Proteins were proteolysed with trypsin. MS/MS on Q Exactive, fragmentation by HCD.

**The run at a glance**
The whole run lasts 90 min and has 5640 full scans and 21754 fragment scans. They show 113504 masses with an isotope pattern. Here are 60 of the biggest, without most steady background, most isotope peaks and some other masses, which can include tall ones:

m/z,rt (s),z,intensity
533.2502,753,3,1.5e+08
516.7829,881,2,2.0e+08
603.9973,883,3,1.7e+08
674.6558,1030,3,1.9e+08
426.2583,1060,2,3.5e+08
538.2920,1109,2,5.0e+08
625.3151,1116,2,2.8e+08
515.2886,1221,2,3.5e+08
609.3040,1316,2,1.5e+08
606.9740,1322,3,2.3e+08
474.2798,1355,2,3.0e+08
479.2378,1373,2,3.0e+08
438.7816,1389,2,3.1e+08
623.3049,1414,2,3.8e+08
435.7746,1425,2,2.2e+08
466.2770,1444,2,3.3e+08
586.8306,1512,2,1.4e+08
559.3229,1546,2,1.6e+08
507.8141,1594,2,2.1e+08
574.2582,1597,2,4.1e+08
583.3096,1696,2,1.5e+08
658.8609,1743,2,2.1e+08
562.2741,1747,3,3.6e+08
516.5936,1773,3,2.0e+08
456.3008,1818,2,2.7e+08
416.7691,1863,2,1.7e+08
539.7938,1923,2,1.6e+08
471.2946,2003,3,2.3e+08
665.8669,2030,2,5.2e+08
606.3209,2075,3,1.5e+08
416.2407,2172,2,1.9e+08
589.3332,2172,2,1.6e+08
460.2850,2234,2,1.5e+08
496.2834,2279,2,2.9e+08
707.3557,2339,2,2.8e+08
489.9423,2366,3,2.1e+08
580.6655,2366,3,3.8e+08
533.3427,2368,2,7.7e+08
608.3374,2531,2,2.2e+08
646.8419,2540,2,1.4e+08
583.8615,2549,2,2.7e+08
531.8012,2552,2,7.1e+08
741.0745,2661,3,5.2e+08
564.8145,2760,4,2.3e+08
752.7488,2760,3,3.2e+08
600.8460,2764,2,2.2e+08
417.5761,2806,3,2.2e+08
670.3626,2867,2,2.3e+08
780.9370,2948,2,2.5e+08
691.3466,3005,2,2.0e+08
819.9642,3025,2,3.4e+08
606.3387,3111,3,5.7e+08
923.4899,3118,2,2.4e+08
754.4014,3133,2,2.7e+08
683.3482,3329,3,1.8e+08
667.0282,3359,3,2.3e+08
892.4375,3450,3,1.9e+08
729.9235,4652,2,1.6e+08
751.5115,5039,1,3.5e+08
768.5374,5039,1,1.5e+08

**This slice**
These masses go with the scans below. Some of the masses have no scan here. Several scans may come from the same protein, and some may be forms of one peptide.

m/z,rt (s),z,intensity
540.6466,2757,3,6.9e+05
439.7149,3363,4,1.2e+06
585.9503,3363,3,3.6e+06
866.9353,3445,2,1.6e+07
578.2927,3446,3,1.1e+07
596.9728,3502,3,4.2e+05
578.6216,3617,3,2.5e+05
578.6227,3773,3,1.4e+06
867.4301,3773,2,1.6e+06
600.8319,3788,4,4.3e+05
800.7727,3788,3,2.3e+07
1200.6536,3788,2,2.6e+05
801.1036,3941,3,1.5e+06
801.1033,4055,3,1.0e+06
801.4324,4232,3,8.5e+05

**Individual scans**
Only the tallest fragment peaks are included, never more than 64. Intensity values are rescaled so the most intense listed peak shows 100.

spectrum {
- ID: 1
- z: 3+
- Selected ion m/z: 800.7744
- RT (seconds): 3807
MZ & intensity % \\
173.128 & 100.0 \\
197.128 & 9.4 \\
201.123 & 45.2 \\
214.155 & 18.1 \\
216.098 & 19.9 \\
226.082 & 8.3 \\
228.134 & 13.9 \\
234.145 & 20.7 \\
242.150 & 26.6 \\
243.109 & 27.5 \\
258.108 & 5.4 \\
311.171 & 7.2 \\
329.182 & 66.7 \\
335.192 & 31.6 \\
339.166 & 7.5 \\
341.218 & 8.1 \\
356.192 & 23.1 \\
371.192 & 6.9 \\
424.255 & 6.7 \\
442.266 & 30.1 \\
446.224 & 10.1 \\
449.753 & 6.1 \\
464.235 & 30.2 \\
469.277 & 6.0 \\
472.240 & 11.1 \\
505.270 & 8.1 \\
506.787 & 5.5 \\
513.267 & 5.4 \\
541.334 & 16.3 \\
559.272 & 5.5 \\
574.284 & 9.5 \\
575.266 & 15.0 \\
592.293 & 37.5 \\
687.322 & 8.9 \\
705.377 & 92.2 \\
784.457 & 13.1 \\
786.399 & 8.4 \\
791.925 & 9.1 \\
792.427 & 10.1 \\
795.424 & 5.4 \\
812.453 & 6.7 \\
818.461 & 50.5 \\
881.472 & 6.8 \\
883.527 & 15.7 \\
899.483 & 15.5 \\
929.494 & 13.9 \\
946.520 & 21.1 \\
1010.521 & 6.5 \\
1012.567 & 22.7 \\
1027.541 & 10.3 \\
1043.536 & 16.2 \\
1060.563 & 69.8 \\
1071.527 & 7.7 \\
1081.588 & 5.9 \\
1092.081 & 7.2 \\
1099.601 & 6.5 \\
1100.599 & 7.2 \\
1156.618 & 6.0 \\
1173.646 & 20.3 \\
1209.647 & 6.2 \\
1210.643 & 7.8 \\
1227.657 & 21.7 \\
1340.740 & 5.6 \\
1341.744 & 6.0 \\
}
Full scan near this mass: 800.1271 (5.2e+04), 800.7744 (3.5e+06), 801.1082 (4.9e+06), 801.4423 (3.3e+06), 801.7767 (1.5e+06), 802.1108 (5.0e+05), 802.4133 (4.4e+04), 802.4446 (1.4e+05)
Peak labels: y2 +SK at 234.145; y3 +T at 335.192; y4 +E at 464.235; y5 +Q at 592.293; y6 +L at 705.377; y7 +I at 818.461; y8 +Q at 946.520; y9 +N at 1060.563; y10 +I at 1173.646; y19^2 at 1100.599; b2 +TV at 201.123; b3 +Q at 329.182; b4 +I at 442.266; b5 +V at 541.334; b7 +KD at 784.457; b8 +V at 883.527; b9 +E at 1012.567; b9^2 at 506.787; b10 +S at 1099.601; b11 +Q at 1227.657; b12 +I at 1340.740; b14^2 +NQ at 791.925; y4-H2O at 446.224; y5-H2O at 574.284; y5-NH3 at 575.266; y8-NH3 at 929.494; y9-NH3 at 1043.536; y10-NH3 at 1156.618; y19-NH3^2 at 1092.081; b3-H2O at 311.171; b4-H2O at 424.255; b10-H2O at 1081.588; b11-H2O at 1209.647; a2 at 173.128; internal QI-CO at 214.155; internal SQ at 216.098; internal VQ at 228.134; internal QI at 242.150; internal NQ at 243.109; internal QE at 258.108; internal VQI at 341.218; internal QIN at 356.192; internal LQE at 371.192; internal INQI at 469.277; internal KDVE at 472.240; b14^2 M+1 at 792.427; b11-H2O M+1 at 1210.643; b12 M+1 at 1341.744
Best hit: TVQIVKDVESQINQILQETSK (confidence 99%)

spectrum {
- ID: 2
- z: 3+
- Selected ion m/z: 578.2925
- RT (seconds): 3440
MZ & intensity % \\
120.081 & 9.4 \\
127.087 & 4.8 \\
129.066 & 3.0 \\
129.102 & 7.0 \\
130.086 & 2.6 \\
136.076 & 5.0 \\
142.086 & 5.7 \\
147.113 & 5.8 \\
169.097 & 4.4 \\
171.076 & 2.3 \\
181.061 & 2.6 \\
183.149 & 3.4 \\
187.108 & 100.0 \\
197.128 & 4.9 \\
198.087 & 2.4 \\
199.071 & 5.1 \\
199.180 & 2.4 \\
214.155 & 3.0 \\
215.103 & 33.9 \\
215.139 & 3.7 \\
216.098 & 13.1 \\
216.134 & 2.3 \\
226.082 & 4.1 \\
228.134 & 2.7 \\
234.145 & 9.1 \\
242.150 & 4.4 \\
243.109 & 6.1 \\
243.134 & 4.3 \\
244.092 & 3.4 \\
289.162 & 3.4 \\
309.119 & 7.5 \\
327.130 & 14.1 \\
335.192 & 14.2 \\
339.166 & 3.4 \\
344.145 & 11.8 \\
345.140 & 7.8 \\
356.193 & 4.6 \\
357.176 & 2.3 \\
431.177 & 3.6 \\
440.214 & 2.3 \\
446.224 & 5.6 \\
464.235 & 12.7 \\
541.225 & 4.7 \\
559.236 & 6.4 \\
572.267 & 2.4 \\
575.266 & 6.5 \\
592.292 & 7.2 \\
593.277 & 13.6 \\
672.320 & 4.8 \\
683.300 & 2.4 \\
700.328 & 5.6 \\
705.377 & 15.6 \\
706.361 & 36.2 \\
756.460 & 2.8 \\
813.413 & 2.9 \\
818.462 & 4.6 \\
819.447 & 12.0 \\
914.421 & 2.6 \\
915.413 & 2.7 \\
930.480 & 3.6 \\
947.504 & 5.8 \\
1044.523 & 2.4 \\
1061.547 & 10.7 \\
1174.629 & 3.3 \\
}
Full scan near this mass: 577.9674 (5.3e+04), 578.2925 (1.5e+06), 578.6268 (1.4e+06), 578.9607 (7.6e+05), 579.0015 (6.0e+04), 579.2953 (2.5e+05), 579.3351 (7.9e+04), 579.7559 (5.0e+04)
Relative to scan 1, the neutral mass is about 667.45 Da lighter. Shared peaks include that scan's y2, y3 and y4.
Peak labels: y1 +K at 147.113; y2 +S at 234.145; y3 +T at 335.192; y4 +E at 464.235; y5 +Q[Deamidated] at 593.277; y6 +L at 706.361; y7 +I at 819.447; y8 +Q at 947.504; y9 +N at 1061.547; y10 +I at 1174.629; b2 +DV at 215.103; b3 +E at 344.145; b4 +S at 431.177; b5 +Q at 559.236; b6 +I at 672.320; b8 +NQ at 914.421; y1-H2O at 129.102; y1-NH3 at 130.086; y2-H2O at 216.134; y4-H2O at 446.224; y5-H2O at 575.266; y8-NH3 at 930.480; y9-NH3 at 1044.523; b5-H2O at 541.225; a2 at 187.108; internal SQ-H2O at 198.087; internal QI-CO at 214.155; internal LQ[Deamidated]-CO at 215.139; internal SQ at 216.098; internal IN at 228.134; internal QI at 242.150; internal NQ at 243.109; internal LQ[Deamidated] at 243.134; internal ESQ-H2O at 327.130; internal ESQ at 345.140; internal QIN at 356.193
Best hit: DVESQINQILQ[Deamidated]ETSK (confidence 95%)

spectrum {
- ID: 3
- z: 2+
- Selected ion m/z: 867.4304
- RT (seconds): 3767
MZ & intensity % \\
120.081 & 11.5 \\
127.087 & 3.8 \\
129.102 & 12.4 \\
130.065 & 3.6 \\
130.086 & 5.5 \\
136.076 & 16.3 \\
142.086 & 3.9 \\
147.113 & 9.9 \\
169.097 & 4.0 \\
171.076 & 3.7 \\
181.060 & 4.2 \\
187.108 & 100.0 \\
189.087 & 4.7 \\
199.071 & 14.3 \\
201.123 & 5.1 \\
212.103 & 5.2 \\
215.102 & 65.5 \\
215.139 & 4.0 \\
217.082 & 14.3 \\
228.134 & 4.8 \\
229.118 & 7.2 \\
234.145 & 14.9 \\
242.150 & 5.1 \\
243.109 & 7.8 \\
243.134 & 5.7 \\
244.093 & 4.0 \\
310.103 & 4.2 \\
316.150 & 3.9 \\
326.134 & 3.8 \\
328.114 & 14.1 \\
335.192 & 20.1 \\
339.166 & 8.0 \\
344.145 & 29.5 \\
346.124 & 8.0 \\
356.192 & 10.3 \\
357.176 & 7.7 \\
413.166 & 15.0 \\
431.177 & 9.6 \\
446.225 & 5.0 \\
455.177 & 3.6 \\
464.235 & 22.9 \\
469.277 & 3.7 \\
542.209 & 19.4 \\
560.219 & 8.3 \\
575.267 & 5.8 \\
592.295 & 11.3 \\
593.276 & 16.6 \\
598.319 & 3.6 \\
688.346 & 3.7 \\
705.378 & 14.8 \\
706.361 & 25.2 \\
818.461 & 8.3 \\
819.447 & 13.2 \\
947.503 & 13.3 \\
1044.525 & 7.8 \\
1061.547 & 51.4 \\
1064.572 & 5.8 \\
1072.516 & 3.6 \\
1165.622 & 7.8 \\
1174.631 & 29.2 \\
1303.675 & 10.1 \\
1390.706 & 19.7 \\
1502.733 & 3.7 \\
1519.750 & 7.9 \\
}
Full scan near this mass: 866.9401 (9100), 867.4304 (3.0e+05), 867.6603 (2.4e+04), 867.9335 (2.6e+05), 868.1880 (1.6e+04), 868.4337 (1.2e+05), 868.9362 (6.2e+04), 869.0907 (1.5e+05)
Compared with scan 2, this peptide measures about 0.99 Da heavier. Recurring here: that scan's y3, y4, y5, y6, y7, y8, y9 and y10. Moved by the same mass: scan 2's b5 to 560.219.
Peak labels: y1 +K at 147.113; y2 +S at 234.145; y3 +T at 335.192; y4 +E at 464.235; y5 +Q[Deamidated] at 593.276; y6 +L at 706.361; y7 +I at 819.447; y8 +Q at 947.503; y9 +N at 1061.547; y10 +I at 1174.631; y11 +Q[Deamidated] at 1303.675; y12 +S at 1390.706; y13 +E at 1519.750; b2 +DV at 215.102; b3 +E at 344.145; b4 +S at 431.177; b5 +Q[Deamidated] at 560.219; y1-H2O at 129.102; y1-NH3 at 130.086; y4-H2O at 446.225; y5-H2O at 575.267; y6-H2O at 688.346; y9-NH3 at 1044.525; y13-NH3 at 1502.733; b3-H2O at 326.134; b4-H2O at 413.166; b5-H2O at 542.209; a2 at 187.108; a3 at 316.150; internal TS-H2O at 171.076; internal TS at 189.087; internal ES-H2O at 199.071; internal VE-CO at 201.123; internal Q[Deamidated]I-CO at 215.139; internal ES at 217.082; internal IN at 228.134; internal VE at 229.118; internal QI at 242.150; internal NQ at 243.109; internal Q[Deamidated]I at 243.134; internal ESQ[Deamidated]-H2O at 328.114; internal ESQ[Deamidated] at 346.124; internal INQ at 356.192; internal Q[Deamidated]IN at 357.176; internal INQI at 469.277
Best hit: DVESQ[Deamidated]INQILQ[Deamidated]ETSK (confidence 55%); else DVESQ[Deamidated]INQ[Deamidated]ILQETSK (confidence 40%)
Same sequence; the site is what is uncertain.

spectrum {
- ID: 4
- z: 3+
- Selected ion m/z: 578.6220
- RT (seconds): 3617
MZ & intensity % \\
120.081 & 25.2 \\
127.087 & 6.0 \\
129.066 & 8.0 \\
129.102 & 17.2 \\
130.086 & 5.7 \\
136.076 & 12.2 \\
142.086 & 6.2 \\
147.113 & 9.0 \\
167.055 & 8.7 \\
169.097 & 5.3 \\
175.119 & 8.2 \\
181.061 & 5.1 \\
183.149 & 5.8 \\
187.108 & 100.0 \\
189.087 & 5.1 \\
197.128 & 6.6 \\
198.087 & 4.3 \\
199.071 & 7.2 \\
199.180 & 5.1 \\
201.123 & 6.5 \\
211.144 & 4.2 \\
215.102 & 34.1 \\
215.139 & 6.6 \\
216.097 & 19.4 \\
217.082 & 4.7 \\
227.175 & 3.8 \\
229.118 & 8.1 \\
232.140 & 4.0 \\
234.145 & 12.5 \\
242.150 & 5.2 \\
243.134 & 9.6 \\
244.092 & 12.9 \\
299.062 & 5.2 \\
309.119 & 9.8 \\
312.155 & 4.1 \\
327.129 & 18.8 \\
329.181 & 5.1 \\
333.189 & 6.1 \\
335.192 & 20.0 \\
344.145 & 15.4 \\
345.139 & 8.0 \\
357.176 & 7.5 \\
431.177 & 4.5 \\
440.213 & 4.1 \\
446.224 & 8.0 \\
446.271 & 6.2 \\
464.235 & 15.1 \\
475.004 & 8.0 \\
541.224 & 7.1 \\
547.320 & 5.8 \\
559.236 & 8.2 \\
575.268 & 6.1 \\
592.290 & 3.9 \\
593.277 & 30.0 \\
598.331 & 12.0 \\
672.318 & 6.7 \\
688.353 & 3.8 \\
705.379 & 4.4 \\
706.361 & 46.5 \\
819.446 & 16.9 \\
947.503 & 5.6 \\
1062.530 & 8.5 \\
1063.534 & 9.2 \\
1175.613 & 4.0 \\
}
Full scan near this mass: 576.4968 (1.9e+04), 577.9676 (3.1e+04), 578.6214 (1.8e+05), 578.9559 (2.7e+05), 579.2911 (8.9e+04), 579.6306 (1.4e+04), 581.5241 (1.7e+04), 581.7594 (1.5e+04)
Against scan 2, the neutral mass is about 0.99 Da heavier. Shared peaks include scan 2's y1, y2, y3, y4, y5, y6, y7 and y8. Shifted by that mass: scan 2's y9 to 1062.530, y10 to 1175.613.
Peak labels: y1 +K at 147.113; y2 +S at 234.145; y3 +T at 335.192; y4 +E at 464.235; y5 +Q[Deamidated] at 593.277; y6 +L at 706.361; y7 +I at 819.446; y8 +Q at 947.503; y9 +N[Deamidated] at 1062.530; y10 +I at 1175.613; b2 +DV at 215.102; b3 +E at 344.145; b4 +S at 431.177; b5 +Q at 559.236; b6 +I at 672.318; y1-H2O at 129.102; y1-NH3 at 130.086; y4-H2O at 446.224; y5-H2O at 575.268; y6-H2O at 688.353; b5-H2O at 541.224; a2 at 187.108; internal TS at 189.087; internal SQ-H2O at 198.087; internal ES-H2O at 199.071; internal IL-CO at 199.180; internal VE-CO at 201.123; internal LQ[Deamidated]-CO at 215.139; internal SQ at 216.097; internal ES at 217.082; internal IL at 227.175; internal VE at 229.118; internal QI at 242.150; internal LQ[Deamidated] at 243.134; internal N[Deamidated]Q at 244.092; internal ESQ-H2O at 327.129; internal SQI at 329.181; internal ESQ at 345.139; internal QIN[Deamidated] at 357.176; y9 M+1 at 1063.534
Best hit: DVESQIN[Deamidated]QILQ[Deamidated]ETSK (confidence 85%); else DVESQINQ[Deamidated]ILQ[Deamidated]ETSK (confidence 15%)
Same sequence; the site is what is uncertain.

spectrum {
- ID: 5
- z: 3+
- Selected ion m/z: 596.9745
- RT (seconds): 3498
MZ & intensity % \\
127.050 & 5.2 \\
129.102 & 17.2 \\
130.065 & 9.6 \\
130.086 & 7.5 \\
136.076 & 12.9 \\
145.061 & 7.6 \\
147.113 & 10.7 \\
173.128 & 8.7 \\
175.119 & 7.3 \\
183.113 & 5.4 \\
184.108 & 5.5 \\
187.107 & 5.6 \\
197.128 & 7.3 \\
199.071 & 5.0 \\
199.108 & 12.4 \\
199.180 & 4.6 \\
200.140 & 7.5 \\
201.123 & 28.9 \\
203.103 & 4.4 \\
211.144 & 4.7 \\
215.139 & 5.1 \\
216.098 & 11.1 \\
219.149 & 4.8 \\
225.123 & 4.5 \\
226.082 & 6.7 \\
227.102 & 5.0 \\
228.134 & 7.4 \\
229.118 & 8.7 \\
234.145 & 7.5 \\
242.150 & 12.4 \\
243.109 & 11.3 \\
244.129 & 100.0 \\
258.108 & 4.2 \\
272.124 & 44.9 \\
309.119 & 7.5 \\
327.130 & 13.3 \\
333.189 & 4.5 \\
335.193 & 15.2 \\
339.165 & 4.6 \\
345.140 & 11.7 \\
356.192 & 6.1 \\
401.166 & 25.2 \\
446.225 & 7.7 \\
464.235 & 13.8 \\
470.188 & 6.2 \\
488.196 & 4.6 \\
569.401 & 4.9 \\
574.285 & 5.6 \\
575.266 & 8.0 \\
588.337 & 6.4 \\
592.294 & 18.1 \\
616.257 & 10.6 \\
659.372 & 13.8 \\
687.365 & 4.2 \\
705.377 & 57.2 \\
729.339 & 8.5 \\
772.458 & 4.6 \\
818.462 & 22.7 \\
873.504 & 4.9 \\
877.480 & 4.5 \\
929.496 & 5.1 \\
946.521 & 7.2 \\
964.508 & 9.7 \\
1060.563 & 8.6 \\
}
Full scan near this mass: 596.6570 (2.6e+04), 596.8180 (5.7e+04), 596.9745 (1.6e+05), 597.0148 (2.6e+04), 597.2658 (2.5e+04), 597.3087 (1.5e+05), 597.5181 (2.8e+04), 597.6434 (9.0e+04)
Compared with scan 4, this peptide measures about 55.06 Da heavier. Recurring here: that scan's y1, y2, y3 and y4.
Peak labels: y1 +K at 147.113; y2 +S at 234.145; y3 +T at 335.193; y4 +E at 464.235; y5 +Q at 592.294; y6 +L at 705.377; y7 +I at 818.462; y8 +Q at 946.521; y9 +N at 1060.563; b2 +[Carbamidomethyl]-DV at 272.124; b3 +E at 401.166; b4 +S at 488.196; b5 +Q at 616.257; b6 +I at 729.339; y1-H2O at 129.102; y1-NH3 at 130.086; y4-H2O at 446.225; y5-H2O at 574.285; y5-NH3 at 575.266; y6-H2O at 687.365; y8-NH3 at 929.496; b4-H2O at 470.188; a1 at 145.061; a2 at 244.129; internal IN-CO at 200.140; internal VE-CO at 201.123; internal SQ at 216.098; internal IN at 228.134; internal VE at 229.118; internal QI at 242.150; internal NQ at 243.109; internal QE at 258.108; internal ESQ-H2O at 327.130; internal ESQ at 345.140; internal QIN at 356.192
Best hit: [Carbamidomethyl]-DVESQINQILQETSK (confidence 65%); else D[Carbamidomethyl]VESQINQILQETSK (confidence 5%); else something else (confidence 30%)
Same sequence; the site is what is uncertain.

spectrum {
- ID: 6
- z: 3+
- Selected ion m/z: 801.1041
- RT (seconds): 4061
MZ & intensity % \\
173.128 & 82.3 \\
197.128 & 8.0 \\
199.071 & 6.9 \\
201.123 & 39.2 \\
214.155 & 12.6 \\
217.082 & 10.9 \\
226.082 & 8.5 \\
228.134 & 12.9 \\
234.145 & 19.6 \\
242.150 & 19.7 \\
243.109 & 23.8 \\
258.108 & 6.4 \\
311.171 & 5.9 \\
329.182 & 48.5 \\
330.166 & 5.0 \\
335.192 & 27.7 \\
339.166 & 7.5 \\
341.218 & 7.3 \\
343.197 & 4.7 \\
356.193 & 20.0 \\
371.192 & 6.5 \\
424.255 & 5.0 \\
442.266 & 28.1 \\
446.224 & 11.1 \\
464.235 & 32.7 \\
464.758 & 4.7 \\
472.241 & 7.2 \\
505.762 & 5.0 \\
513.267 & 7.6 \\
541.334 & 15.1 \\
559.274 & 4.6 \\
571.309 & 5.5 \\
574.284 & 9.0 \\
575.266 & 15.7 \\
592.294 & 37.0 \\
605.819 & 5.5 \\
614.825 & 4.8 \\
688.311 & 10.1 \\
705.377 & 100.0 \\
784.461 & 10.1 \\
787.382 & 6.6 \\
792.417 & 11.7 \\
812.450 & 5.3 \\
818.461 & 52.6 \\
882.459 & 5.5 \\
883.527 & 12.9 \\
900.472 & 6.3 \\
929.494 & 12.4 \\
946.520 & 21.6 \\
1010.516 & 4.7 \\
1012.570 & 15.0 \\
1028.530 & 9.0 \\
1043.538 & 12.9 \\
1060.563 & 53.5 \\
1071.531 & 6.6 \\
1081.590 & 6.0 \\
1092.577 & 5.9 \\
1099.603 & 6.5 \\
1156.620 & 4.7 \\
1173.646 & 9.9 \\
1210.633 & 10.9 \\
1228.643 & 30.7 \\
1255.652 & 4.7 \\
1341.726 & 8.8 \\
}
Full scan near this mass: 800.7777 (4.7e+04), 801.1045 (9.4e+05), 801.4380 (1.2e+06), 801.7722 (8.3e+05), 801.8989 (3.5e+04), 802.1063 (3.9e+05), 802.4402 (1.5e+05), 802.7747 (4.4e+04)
Against scan 1, this peptide measures about 0.99 Da heavier. Recurring here: that scan's y3, y4, y5, y6, y7, y8, y9 and y10. Shifted by that mass, divided by the ion's charge: scan 1's b11 to 1228.643, b12 to 1341.726, b14^2 to 792.417.
Peak labels: y2 +SK at 234.145; y3 +T at 335.192; y4 +E at 464.235; y5 +Q at 592.294; y6 +L at 705.377; y7 +I at 818.461; y8 +Q at 946.520; y9 +N at 1060.563; y10 +I at 1173.646; b2 +TV at 201.123; b3 +Q at 329.182; b4 +I at 442.266; b5 +V at 541.334; b7 +KD at 784.461; b8 +V at 883.527; b9 +E at 1012.570; b10 +S at 1099.603; b11 +Q[Deamidated] at 1228.643; b11^2 at 614.825; b12 +I at 1341.726; b14^2 +NQ at 792.417; y4-H2O at 446.224; y5-H2O at 574.284; y5-NH3 at 575.266; y8-NH3 at 929.494; y8-H2O^2 at 464.758; y9-NH3 at 1043.538; y10-NH3 at 1156.620; y19-NH3^2 at 1092.577; b3-H2O at 311.171; b4-H2O at 424.255; b10-H2O at 1081.590; b11-H2O at 1210.633; b11-H2O^2 at 605.819; a2 at 173.128; internal ES-H2O at 199.071; internal QI-CO at 214.155; internal ES at 217.082; internal VQ at 228.134; internal QI at 242.150; internal NQ at 243.109; internal QE at 258.108; internal SQ[Deamidated]I at 330.166; internal VQI at 341.218; internal VKD at 343.197; internal INQ at 356.193; internal LQE at 371.192; internal KDVE at 472.241
Best hit: TVQIVKDVESQ[Deamidated]INQILQETSK (confidence 99%)

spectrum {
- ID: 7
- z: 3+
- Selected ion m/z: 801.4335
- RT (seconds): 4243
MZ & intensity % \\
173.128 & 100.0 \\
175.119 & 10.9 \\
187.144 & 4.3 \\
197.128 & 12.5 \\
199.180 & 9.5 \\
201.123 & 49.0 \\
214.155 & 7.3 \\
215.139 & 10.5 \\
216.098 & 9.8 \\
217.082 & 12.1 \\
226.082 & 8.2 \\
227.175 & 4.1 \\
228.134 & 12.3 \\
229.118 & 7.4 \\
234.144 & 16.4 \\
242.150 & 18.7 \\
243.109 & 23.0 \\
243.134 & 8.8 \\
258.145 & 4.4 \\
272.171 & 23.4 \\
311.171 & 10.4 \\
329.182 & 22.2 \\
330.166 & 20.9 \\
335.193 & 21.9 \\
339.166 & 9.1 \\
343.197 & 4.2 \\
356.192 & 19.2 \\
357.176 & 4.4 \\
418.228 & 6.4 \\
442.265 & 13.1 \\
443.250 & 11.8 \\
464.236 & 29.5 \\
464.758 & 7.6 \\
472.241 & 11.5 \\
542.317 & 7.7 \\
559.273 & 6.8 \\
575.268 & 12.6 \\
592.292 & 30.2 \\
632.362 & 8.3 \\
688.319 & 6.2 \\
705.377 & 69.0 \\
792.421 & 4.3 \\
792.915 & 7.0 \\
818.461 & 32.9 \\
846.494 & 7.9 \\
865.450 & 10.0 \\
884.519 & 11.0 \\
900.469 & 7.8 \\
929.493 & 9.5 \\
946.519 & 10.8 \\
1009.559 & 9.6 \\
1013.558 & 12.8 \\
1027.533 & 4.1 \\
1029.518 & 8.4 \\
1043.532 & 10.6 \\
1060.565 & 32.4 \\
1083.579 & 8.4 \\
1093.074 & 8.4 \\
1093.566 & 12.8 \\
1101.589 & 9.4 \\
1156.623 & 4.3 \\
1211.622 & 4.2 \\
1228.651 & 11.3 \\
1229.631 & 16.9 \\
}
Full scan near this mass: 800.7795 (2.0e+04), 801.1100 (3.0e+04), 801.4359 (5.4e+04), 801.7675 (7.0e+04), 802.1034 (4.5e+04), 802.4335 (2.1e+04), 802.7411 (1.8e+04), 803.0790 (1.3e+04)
Peak labels: y2 +SK at 234.144; y3 +T at 335.193; y4 +E at 464.236; y5 +Q at 592.292; y6 +L at 705.377; y7 +I at 818.461; y8 +Q at 946.519; y9 +N at 1060.565; b2 +TV at 201.123; b3 +Q[Deamidated] at 330.166; b4 +I at 443.250; b5 +V at 542.317; b9 at 1013.558; b11 +SQ at 1228.651; b14^2 +INQ at 792.421; y5-NH3 at 575.268; y8-NH3 at 929.493; y8-H2O^2 at 464.758; y9-NH3 at 1043.532; y10-NH3 at 1156.623; b11-NH3 at 1211.622; a2 at 173.128; internal IL-CO at 199.180; internal QI-CO at 214.155; internal Q[Deamidated]I-CO at 215.139; internal SQ at 216.098; internal ES at 217.082; internal IL at 227.175; internal IN at 228.134; internal VQ[Deamidated] at 229.118; internal QI at 242.150; internal NQ at 243.109; internal Q[Deamidated]I at 243.134; internal SQI-H2O at 311.171; internal SQI at 329.182; internal VKD at 343.197; internal QIN at 356.192; internal VKDV at 442.265; internal KDVE at 472.241; b14^2 M+1 at 792.915
Best hit: TVQ[Deamidated]IVKDVESQINQILQETSK with an M+1 precursor (confidence 70%); else TVQ[Deamidated]IVKDVESQ[Deamidated]INQILQETSK (confidence 15%); else something else (confidence 15%)
Deamidation and a 13C precursor both add about 1 Da.

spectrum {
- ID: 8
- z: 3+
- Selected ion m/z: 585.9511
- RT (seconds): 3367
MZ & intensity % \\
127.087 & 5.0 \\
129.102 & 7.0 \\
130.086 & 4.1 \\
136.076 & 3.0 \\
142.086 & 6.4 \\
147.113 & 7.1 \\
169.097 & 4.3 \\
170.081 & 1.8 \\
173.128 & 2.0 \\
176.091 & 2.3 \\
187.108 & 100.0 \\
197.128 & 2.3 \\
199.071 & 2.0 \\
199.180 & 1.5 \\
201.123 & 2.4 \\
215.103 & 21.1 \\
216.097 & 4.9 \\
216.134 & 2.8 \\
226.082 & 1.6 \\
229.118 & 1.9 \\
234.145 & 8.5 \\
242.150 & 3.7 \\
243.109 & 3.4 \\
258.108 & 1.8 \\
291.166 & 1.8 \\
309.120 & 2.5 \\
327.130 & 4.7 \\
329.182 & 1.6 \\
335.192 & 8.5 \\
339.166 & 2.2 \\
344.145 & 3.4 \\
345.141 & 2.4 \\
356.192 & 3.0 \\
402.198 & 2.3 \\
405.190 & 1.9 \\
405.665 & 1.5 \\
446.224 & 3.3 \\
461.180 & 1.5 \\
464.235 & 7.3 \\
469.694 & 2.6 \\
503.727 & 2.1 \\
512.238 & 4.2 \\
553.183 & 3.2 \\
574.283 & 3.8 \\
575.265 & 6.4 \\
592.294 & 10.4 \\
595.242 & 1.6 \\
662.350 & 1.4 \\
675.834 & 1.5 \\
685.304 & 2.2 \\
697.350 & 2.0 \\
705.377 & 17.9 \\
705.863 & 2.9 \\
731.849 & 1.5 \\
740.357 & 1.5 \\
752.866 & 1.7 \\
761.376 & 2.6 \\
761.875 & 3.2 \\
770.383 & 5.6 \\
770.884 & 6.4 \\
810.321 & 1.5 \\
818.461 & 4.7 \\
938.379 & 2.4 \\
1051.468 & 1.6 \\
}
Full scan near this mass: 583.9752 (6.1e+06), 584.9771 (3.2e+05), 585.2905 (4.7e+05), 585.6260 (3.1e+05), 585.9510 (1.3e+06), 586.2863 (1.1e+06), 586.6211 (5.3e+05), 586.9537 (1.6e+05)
Compared with scan 4, this peptide measures about 21.99 Da heavier. Shared peaks include scan 4's b2, y1, y2, y3 and y4.
Peak labels: y1 +K at 147.113; y2 +S at 234.145; y3 +T at 335.192; y4 +E at 464.235; y5 +Q at 592.294; y6 +L at 705.377; y7 +I at 818.461; b2 +DV at 215.103; b7 at 810.321; b8 +Q at 938.379; b9 +I at 1051.468; y1-H2O at 129.102; y1-NH3 at 130.086; y2-H2O at 216.134; y4-H2O at 446.224; y5-H2O at 574.283; y5-NH3 at 575.265; a2 at 187.108; internal SQ at 216.097; internal QI at 242.150; internal NQ at 243.109; internal QE at 258.108; internal SQI at 329.182; internal QIN at 356.192
Best hit: DVESQINQILQETSK, carrying an aluminium ion in place of three protons (+23.958 Da) at an undetermined site (confidence 90%)

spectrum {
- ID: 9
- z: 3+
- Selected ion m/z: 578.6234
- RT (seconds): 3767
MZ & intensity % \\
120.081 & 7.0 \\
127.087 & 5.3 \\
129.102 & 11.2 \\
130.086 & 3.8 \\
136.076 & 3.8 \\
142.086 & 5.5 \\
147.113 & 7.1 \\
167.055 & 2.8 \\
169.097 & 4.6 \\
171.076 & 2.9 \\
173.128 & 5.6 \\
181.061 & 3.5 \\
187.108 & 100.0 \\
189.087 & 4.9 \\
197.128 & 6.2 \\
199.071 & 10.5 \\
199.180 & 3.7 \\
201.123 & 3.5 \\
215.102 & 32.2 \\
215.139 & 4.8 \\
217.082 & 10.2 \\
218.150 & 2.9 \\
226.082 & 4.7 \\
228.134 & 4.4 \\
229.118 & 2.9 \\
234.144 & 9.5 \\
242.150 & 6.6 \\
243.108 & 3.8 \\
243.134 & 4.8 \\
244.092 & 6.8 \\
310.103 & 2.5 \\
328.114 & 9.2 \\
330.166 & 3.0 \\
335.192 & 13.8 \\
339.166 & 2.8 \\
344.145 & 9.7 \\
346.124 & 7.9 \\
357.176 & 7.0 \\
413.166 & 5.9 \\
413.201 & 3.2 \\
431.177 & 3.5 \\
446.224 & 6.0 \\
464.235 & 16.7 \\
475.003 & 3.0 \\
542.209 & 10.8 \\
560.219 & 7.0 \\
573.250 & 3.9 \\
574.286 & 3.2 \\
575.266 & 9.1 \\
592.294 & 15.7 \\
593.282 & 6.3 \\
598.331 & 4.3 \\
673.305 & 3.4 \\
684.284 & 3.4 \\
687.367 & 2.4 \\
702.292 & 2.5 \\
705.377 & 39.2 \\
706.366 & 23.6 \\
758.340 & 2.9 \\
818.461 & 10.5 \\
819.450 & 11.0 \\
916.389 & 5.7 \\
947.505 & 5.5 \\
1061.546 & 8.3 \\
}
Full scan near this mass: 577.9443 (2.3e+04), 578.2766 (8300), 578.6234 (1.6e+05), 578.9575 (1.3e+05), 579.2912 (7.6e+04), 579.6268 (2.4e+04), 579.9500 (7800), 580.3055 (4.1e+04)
Same precursor as scan 4, but 2 min later. A modification may sit on another residue here, which would move the fragments between the two sites. The peaks in common include scan 4's b2, b3, b4, y1, y2, y3, y4 and y8.
Peak labels: y1 +K at 147.113; y2 +S at 234.144; y3 +T at 335.192; y4 +E at 464.235; y5 +Q at 592.294; y6 +L at 705.377; y7 +I at 818.461; y8 +Q[Deamidated] at 947.505; y9 +N at 1061.546; b2 +DV at 215.102; b3 +E at 344.145; b4 +S at 431.177; b5 +Q[Deamidated] at 560.219; b6 +I at 673.305; b8 +NQ[Deamidated] at 916.389; y1-H2O at 129.102; y1-NH3 at 130.086; y4-H2O at 446.224; y5-H2O at 574.286; y5-NH3 at 575.266; y6-H2O at 687.367; b4-H2O at 413.166; b5-H2O at 542.209; a2 at 187.108; internal TS-H2O at 171.076; internal TS at 189.087; internal ES-H2O at 199.071; internal VE-CO at 201.123; internal Q[Deamidated]I-CO at 215.139; internal ES at 217.082; internal IN at 228.134; internal VE at 229.118; internal LQ at 242.150; internal Q[Deamidated]I at 243.134; internal NQ[Deamidated] at 244.092; internal ESQ[Deamidated]-H2O at 328.114; internal SQ[Deamidated]I at 330.166; internal ESQ[Deamidated] at 346.124; internal Q[Deamidated]IN at 357.176
Best hit: DVESQ[Deamidated]INQ[Deamidated]ILQETSK (confidence 90%); else DVESQ[Deamidated]IN[Deamidated]QILQETSK (confidence 10%)
Same sequence; the site is what is uncertain.

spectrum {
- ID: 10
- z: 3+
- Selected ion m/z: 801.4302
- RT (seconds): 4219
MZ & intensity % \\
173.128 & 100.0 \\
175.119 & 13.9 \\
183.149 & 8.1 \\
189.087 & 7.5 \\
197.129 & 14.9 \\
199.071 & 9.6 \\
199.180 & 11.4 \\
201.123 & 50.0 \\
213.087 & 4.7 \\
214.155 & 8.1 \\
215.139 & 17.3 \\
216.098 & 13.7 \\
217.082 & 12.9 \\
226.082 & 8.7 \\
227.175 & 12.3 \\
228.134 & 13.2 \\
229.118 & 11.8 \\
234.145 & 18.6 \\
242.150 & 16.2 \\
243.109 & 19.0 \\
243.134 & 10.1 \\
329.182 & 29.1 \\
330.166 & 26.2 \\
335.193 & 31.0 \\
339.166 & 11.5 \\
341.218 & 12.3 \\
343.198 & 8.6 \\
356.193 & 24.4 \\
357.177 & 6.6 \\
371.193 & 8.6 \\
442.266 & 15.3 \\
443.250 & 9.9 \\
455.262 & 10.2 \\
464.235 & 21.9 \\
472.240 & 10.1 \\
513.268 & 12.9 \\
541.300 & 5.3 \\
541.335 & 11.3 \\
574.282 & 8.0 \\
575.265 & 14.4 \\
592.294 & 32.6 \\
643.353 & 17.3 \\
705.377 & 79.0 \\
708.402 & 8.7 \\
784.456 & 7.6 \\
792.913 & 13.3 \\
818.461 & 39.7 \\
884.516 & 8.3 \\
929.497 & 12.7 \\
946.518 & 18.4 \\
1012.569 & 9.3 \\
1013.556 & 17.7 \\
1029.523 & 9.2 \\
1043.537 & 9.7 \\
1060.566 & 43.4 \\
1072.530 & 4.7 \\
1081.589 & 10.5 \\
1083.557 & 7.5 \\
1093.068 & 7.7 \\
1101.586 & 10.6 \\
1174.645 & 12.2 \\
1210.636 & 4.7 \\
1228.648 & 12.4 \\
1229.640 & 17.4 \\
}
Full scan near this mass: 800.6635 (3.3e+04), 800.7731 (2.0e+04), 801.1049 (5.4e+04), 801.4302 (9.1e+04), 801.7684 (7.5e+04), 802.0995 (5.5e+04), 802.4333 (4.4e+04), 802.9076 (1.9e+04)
Compared with scan 6, the neutral mass is about 0.98 Da heavier. Shared peaks include that scan's b11, y2, y3, y4, y5, y6, y7 and y8. Moved by the same mass, divided by the ion's charge: that scan's b14^2 to 792.913.
Peak labels: y2 +SK at 234.145; y3 +T at 335.193; y4 +E at 464.235; y5 +Q at 592.294; y6 +L at 705.377; y7 +I at 818.461; y8 +Q at 946.518; y19^2 at 1101.586; b2 +TV at 201.123; b3 +Q at 329.182; b4 +I at 442.266; b5 +V at 541.335; b7 +KD at 784.456; b9 +VE at 1012.569; b11 +SQ[Deamidated] at 1228.648; b14^2 +IN[Deamidated]Q at 792.913; y5-H2O at 574.282; y5-NH3 at 575.265; y8-NH3 at 929.497; y9-H2O at 1043.537; y19-NH3^2 at 1093.068; b10-H2O at 1081.589; b10-H2O^2 at 541.300; b11-H2O at 1210.636; a2 at 173.128; internal TS at 189.087; internal ES-H2O at 199.071; internal IL-CO at 199.180; internal QI-CO at 214.155; internal Q[Deamidated]I-CO at 215.139; internal ES at 217.082; internal IL at 227.175; internal VQ at 228.134; internal VE at 229.118; internal QI at 242.150; internal Q[Deamidated]I at 243.134; internal SQ[Deamidated]I at 330.166; internal VQI at 341.218; internal VKD at 343.198; internal IN[Deamidated]Q at 357.177; internal LQE at 371.193; internal KDVE at 472.240
Best hit: TVQIVKDVESQ[Deamidated]IN[Deamidated]QILQETSK (confidence 50%); else TVQIVKDVESQ[Deamidated]INQILQETSK with an M+1 precursor (confidence 35%); else TVQ[Deamidated]IVKDVESQ[Deamidated]INQILQETSK (confidence 5%)

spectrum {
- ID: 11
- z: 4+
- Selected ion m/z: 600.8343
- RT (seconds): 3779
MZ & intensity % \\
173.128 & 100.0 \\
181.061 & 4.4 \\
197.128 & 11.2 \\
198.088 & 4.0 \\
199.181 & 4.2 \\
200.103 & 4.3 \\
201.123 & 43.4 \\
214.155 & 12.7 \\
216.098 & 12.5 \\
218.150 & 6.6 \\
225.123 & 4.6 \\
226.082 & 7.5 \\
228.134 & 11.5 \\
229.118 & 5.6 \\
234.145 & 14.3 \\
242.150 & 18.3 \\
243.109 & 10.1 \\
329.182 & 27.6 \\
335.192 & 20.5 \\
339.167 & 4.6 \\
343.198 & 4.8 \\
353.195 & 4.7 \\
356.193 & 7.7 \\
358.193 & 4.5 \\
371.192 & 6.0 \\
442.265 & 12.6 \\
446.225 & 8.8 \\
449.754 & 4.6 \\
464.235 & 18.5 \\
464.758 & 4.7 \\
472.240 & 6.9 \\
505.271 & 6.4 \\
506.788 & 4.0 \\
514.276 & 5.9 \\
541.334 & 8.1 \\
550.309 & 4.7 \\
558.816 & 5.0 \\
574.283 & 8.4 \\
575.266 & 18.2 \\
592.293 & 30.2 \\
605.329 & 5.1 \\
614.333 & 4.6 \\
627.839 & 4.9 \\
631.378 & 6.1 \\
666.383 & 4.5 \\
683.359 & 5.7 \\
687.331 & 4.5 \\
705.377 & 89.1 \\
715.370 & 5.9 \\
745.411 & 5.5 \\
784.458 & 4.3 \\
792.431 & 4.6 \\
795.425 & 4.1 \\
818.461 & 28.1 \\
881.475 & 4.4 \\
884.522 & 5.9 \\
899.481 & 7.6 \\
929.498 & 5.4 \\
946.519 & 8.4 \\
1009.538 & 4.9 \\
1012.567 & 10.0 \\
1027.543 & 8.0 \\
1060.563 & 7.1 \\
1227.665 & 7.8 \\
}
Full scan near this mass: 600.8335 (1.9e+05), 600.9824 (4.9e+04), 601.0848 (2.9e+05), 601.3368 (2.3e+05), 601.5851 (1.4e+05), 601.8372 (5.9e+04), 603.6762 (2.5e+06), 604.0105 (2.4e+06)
Same neutral mass as scan 1, at another charge and at about the same time. Recurring here: that scan's y2, y3, y4, y5, y6, y7, y8 and y9.
Peak labels: y2 +SK at 234.145; y3 +T at 335.192; y4 +E at 464.235; y5 +Q at 592.293; y6 +L at 705.377; y6^2 at 353.195; y7 +I at 818.461; y8 +Q at 946.519; y9 +N at 1060.563; b2 +TV at 201.123; b3 +Q at 329.182; b4 +I at 442.265; b5 +V at 541.334; b7 +KD at 784.458; b9 +VE at 1012.567; b9^2 at 506.788; b11 +SQ at 1227.665; b11^2 at 614.333; y4-H2O at 446.225; y5-H2O at 574.283; y5-NH3 at 575.266; y8-NH3 at 929.498; y8-H2O^2 at 464.758; b11-H2O^2 at 605.329; a2 at 173.128; internal SQ-H2O at 198.088; internal QI-CO at 214.155; internal SQ at 216.098; internal VQ at 228.134; internal VE at 229.118; internal QI at 242.150; internal NQ at 243.109; internal VKD at 343.198; internal QIN at 356.193; internal LQE at 371.192; internal KDVE at 472.240
Best hit: TVQIVKDVESQINQILQETSK (confidence 99%)

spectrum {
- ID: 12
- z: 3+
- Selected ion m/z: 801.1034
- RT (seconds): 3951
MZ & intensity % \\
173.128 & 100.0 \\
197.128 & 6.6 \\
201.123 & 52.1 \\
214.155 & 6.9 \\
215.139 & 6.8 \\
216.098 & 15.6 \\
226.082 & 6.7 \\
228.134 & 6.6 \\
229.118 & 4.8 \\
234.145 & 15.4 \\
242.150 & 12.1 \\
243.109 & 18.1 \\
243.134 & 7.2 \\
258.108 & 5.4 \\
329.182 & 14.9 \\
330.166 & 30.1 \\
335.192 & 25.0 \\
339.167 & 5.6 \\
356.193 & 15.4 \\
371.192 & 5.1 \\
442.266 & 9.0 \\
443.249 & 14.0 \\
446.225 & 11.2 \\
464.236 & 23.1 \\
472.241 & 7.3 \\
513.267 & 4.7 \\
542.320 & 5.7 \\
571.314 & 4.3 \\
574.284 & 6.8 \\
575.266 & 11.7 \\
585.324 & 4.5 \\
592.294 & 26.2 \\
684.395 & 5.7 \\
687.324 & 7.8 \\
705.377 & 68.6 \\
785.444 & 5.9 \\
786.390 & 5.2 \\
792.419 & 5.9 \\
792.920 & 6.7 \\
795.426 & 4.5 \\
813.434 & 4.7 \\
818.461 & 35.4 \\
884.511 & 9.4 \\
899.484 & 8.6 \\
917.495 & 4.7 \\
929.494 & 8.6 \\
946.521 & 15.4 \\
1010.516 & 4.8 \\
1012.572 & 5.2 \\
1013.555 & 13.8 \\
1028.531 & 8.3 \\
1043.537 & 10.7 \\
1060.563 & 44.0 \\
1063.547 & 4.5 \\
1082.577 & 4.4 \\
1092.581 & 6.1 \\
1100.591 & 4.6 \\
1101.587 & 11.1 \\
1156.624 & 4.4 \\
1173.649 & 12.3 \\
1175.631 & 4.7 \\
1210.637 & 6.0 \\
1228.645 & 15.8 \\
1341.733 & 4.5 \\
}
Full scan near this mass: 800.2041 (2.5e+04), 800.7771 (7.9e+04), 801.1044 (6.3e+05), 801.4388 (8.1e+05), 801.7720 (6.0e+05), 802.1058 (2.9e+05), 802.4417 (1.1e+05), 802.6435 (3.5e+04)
The same precursor as scan 6, but 2 min earlier. A modification may sit on another residue here, which would move the fragments between the two sites. Shared peaks include that scan's y3, y4, y5, y6, y7, y8, y9 and y10.
Peak labels: y2 +SK at 234.145; y3 +T at 335.192; y4 +E at 464.236; y5 +Q at 592.294; y6 +L at 705.377; y7 +I at 818.461; y8 +Q at 946.521; y9 +N at 1060.563; y10 +I at 1173.649; b2 +TV at 201.123; b3 +Q[Deamidated] at 330.166; b4 +I at 443.249; b5 +V at 542.320; b7 +KD at 785.444; b8 +V at 884.511; b9 +E at 1013.555; b10 +S at 1100.591; b11 +Q at 1228.645; b12 +I at 1341.733; b14^2 +NQ at 792.419; y4-H2O at 446.225; y5-H2O at 574.284; y5-NH3 at 575.266; y8-NH3 at 929.494; y9-NH3 at 1043.537; y10-NH3 at 1156.624; y19-NH3^2 at 1092.581; b10-H2O at 1082.577; b11-H2O at 1210.637; a2 at 173.128; precursor-NH3^3 at 795.426; internal QI-CO at 214.155; internal Q[Deamidated]I-CO at 215.139; internal SQ at 216.098; internal IN at 228.134; internal VQ[Deamidated] at 229.118; internal QI at 242.150; internal NQ at 243.109; internal Q[Deamidated]I at 243.134; internal QE at 258.108; internal SQI at 329.182; internal QIN at 356.193; internal LQE at 371.192; internal VKDV at 442.266; internal KDVE at 472.241; b14^2 M+1 at 792.920
Best hit: TVQ[Deamidated]IVKDVESQINQILQETSK (confidence 95%)

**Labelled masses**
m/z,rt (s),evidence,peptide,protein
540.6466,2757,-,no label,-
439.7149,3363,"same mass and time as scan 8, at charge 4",DVESQINQILQETSK with an aluminium ion in place of three protons (+23.958 Da); the site is not settled,Extracellular solute-binding protein family 1 (A3DE73)
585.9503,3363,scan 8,DVESQINQILQETSK with an aluminium ion in place of three protons (+23.958 Da) (unlocalised),Extracellular solute-binding protein family 1 (A3DE73)
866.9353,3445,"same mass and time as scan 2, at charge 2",DVESQINQILQ[Deamidated]ETSK,Extracellular solute-binding protein family 1 (A3DE73)
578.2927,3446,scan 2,DVESQINQILQ[Deamidated]ETSK,Extracellular solute-binding protein family 1 (A3DE73)
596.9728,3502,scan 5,[Carbamidomethyl]-DVESQINQILQETSK (uncertain),"Extracellular solute-binding protein family 1 (A3DE73), if the peptide is right"
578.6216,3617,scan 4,DVESQIN[Deamidated]QILQ[Deamidated]ETSK (site uncertain),Extracellular solute-binding protein family 1 (A3DE73)
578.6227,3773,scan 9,DVESQ[Deamidated]INQ[Deamidated]ILQETSK (site uncertain),Extracellular solute-binding protein family 1 (A3DE73)
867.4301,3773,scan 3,DVESQ[Deamidated]INQILQ[Deamidated]ETSK (site uncertain),Extracellular solute-binding protein family 1 (A3DE73)
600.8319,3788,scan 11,TVQIVKDVESQINQILQETSK,Extracellular solute-binding protein family 1 (A3DE73)
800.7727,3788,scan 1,TVQIVKDVESQINQILQETSK,Extracellular solute-binding protein family 1 (A3DE73)
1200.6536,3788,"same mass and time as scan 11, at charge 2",TVQIVKDVESQINQILQETSK,Extracellular solute-binding protein family 1 (A3DE73)
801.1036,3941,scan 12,TVQ[Deamidated]IVKDVESQINQILQETSK,Extracellular solute-binding protein family 1 (A3DE73)
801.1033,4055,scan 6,TVQIVKDVESQ[Deamidated]INQILQETSK,Extracellular solute-binding protein family 1 (A3DE73)
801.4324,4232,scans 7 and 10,TVQ[Deamidated]IVKDVESQINQILQETSK with an M+1 precursor (uncertain),Extracellular solute-binding protein family 1 (A3DE73)

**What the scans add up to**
- Scans 1, 2, 3, 4, 6, 7, 8, 9, 10, 11 and 12: 2 peptides of Extracellular solute-binding protein family 1 (Cthe_1020, A3DE73, Acetivibrio thermocellus). These scans cover residues 439-459 of its 459 residues. Scan 5 may belong here too.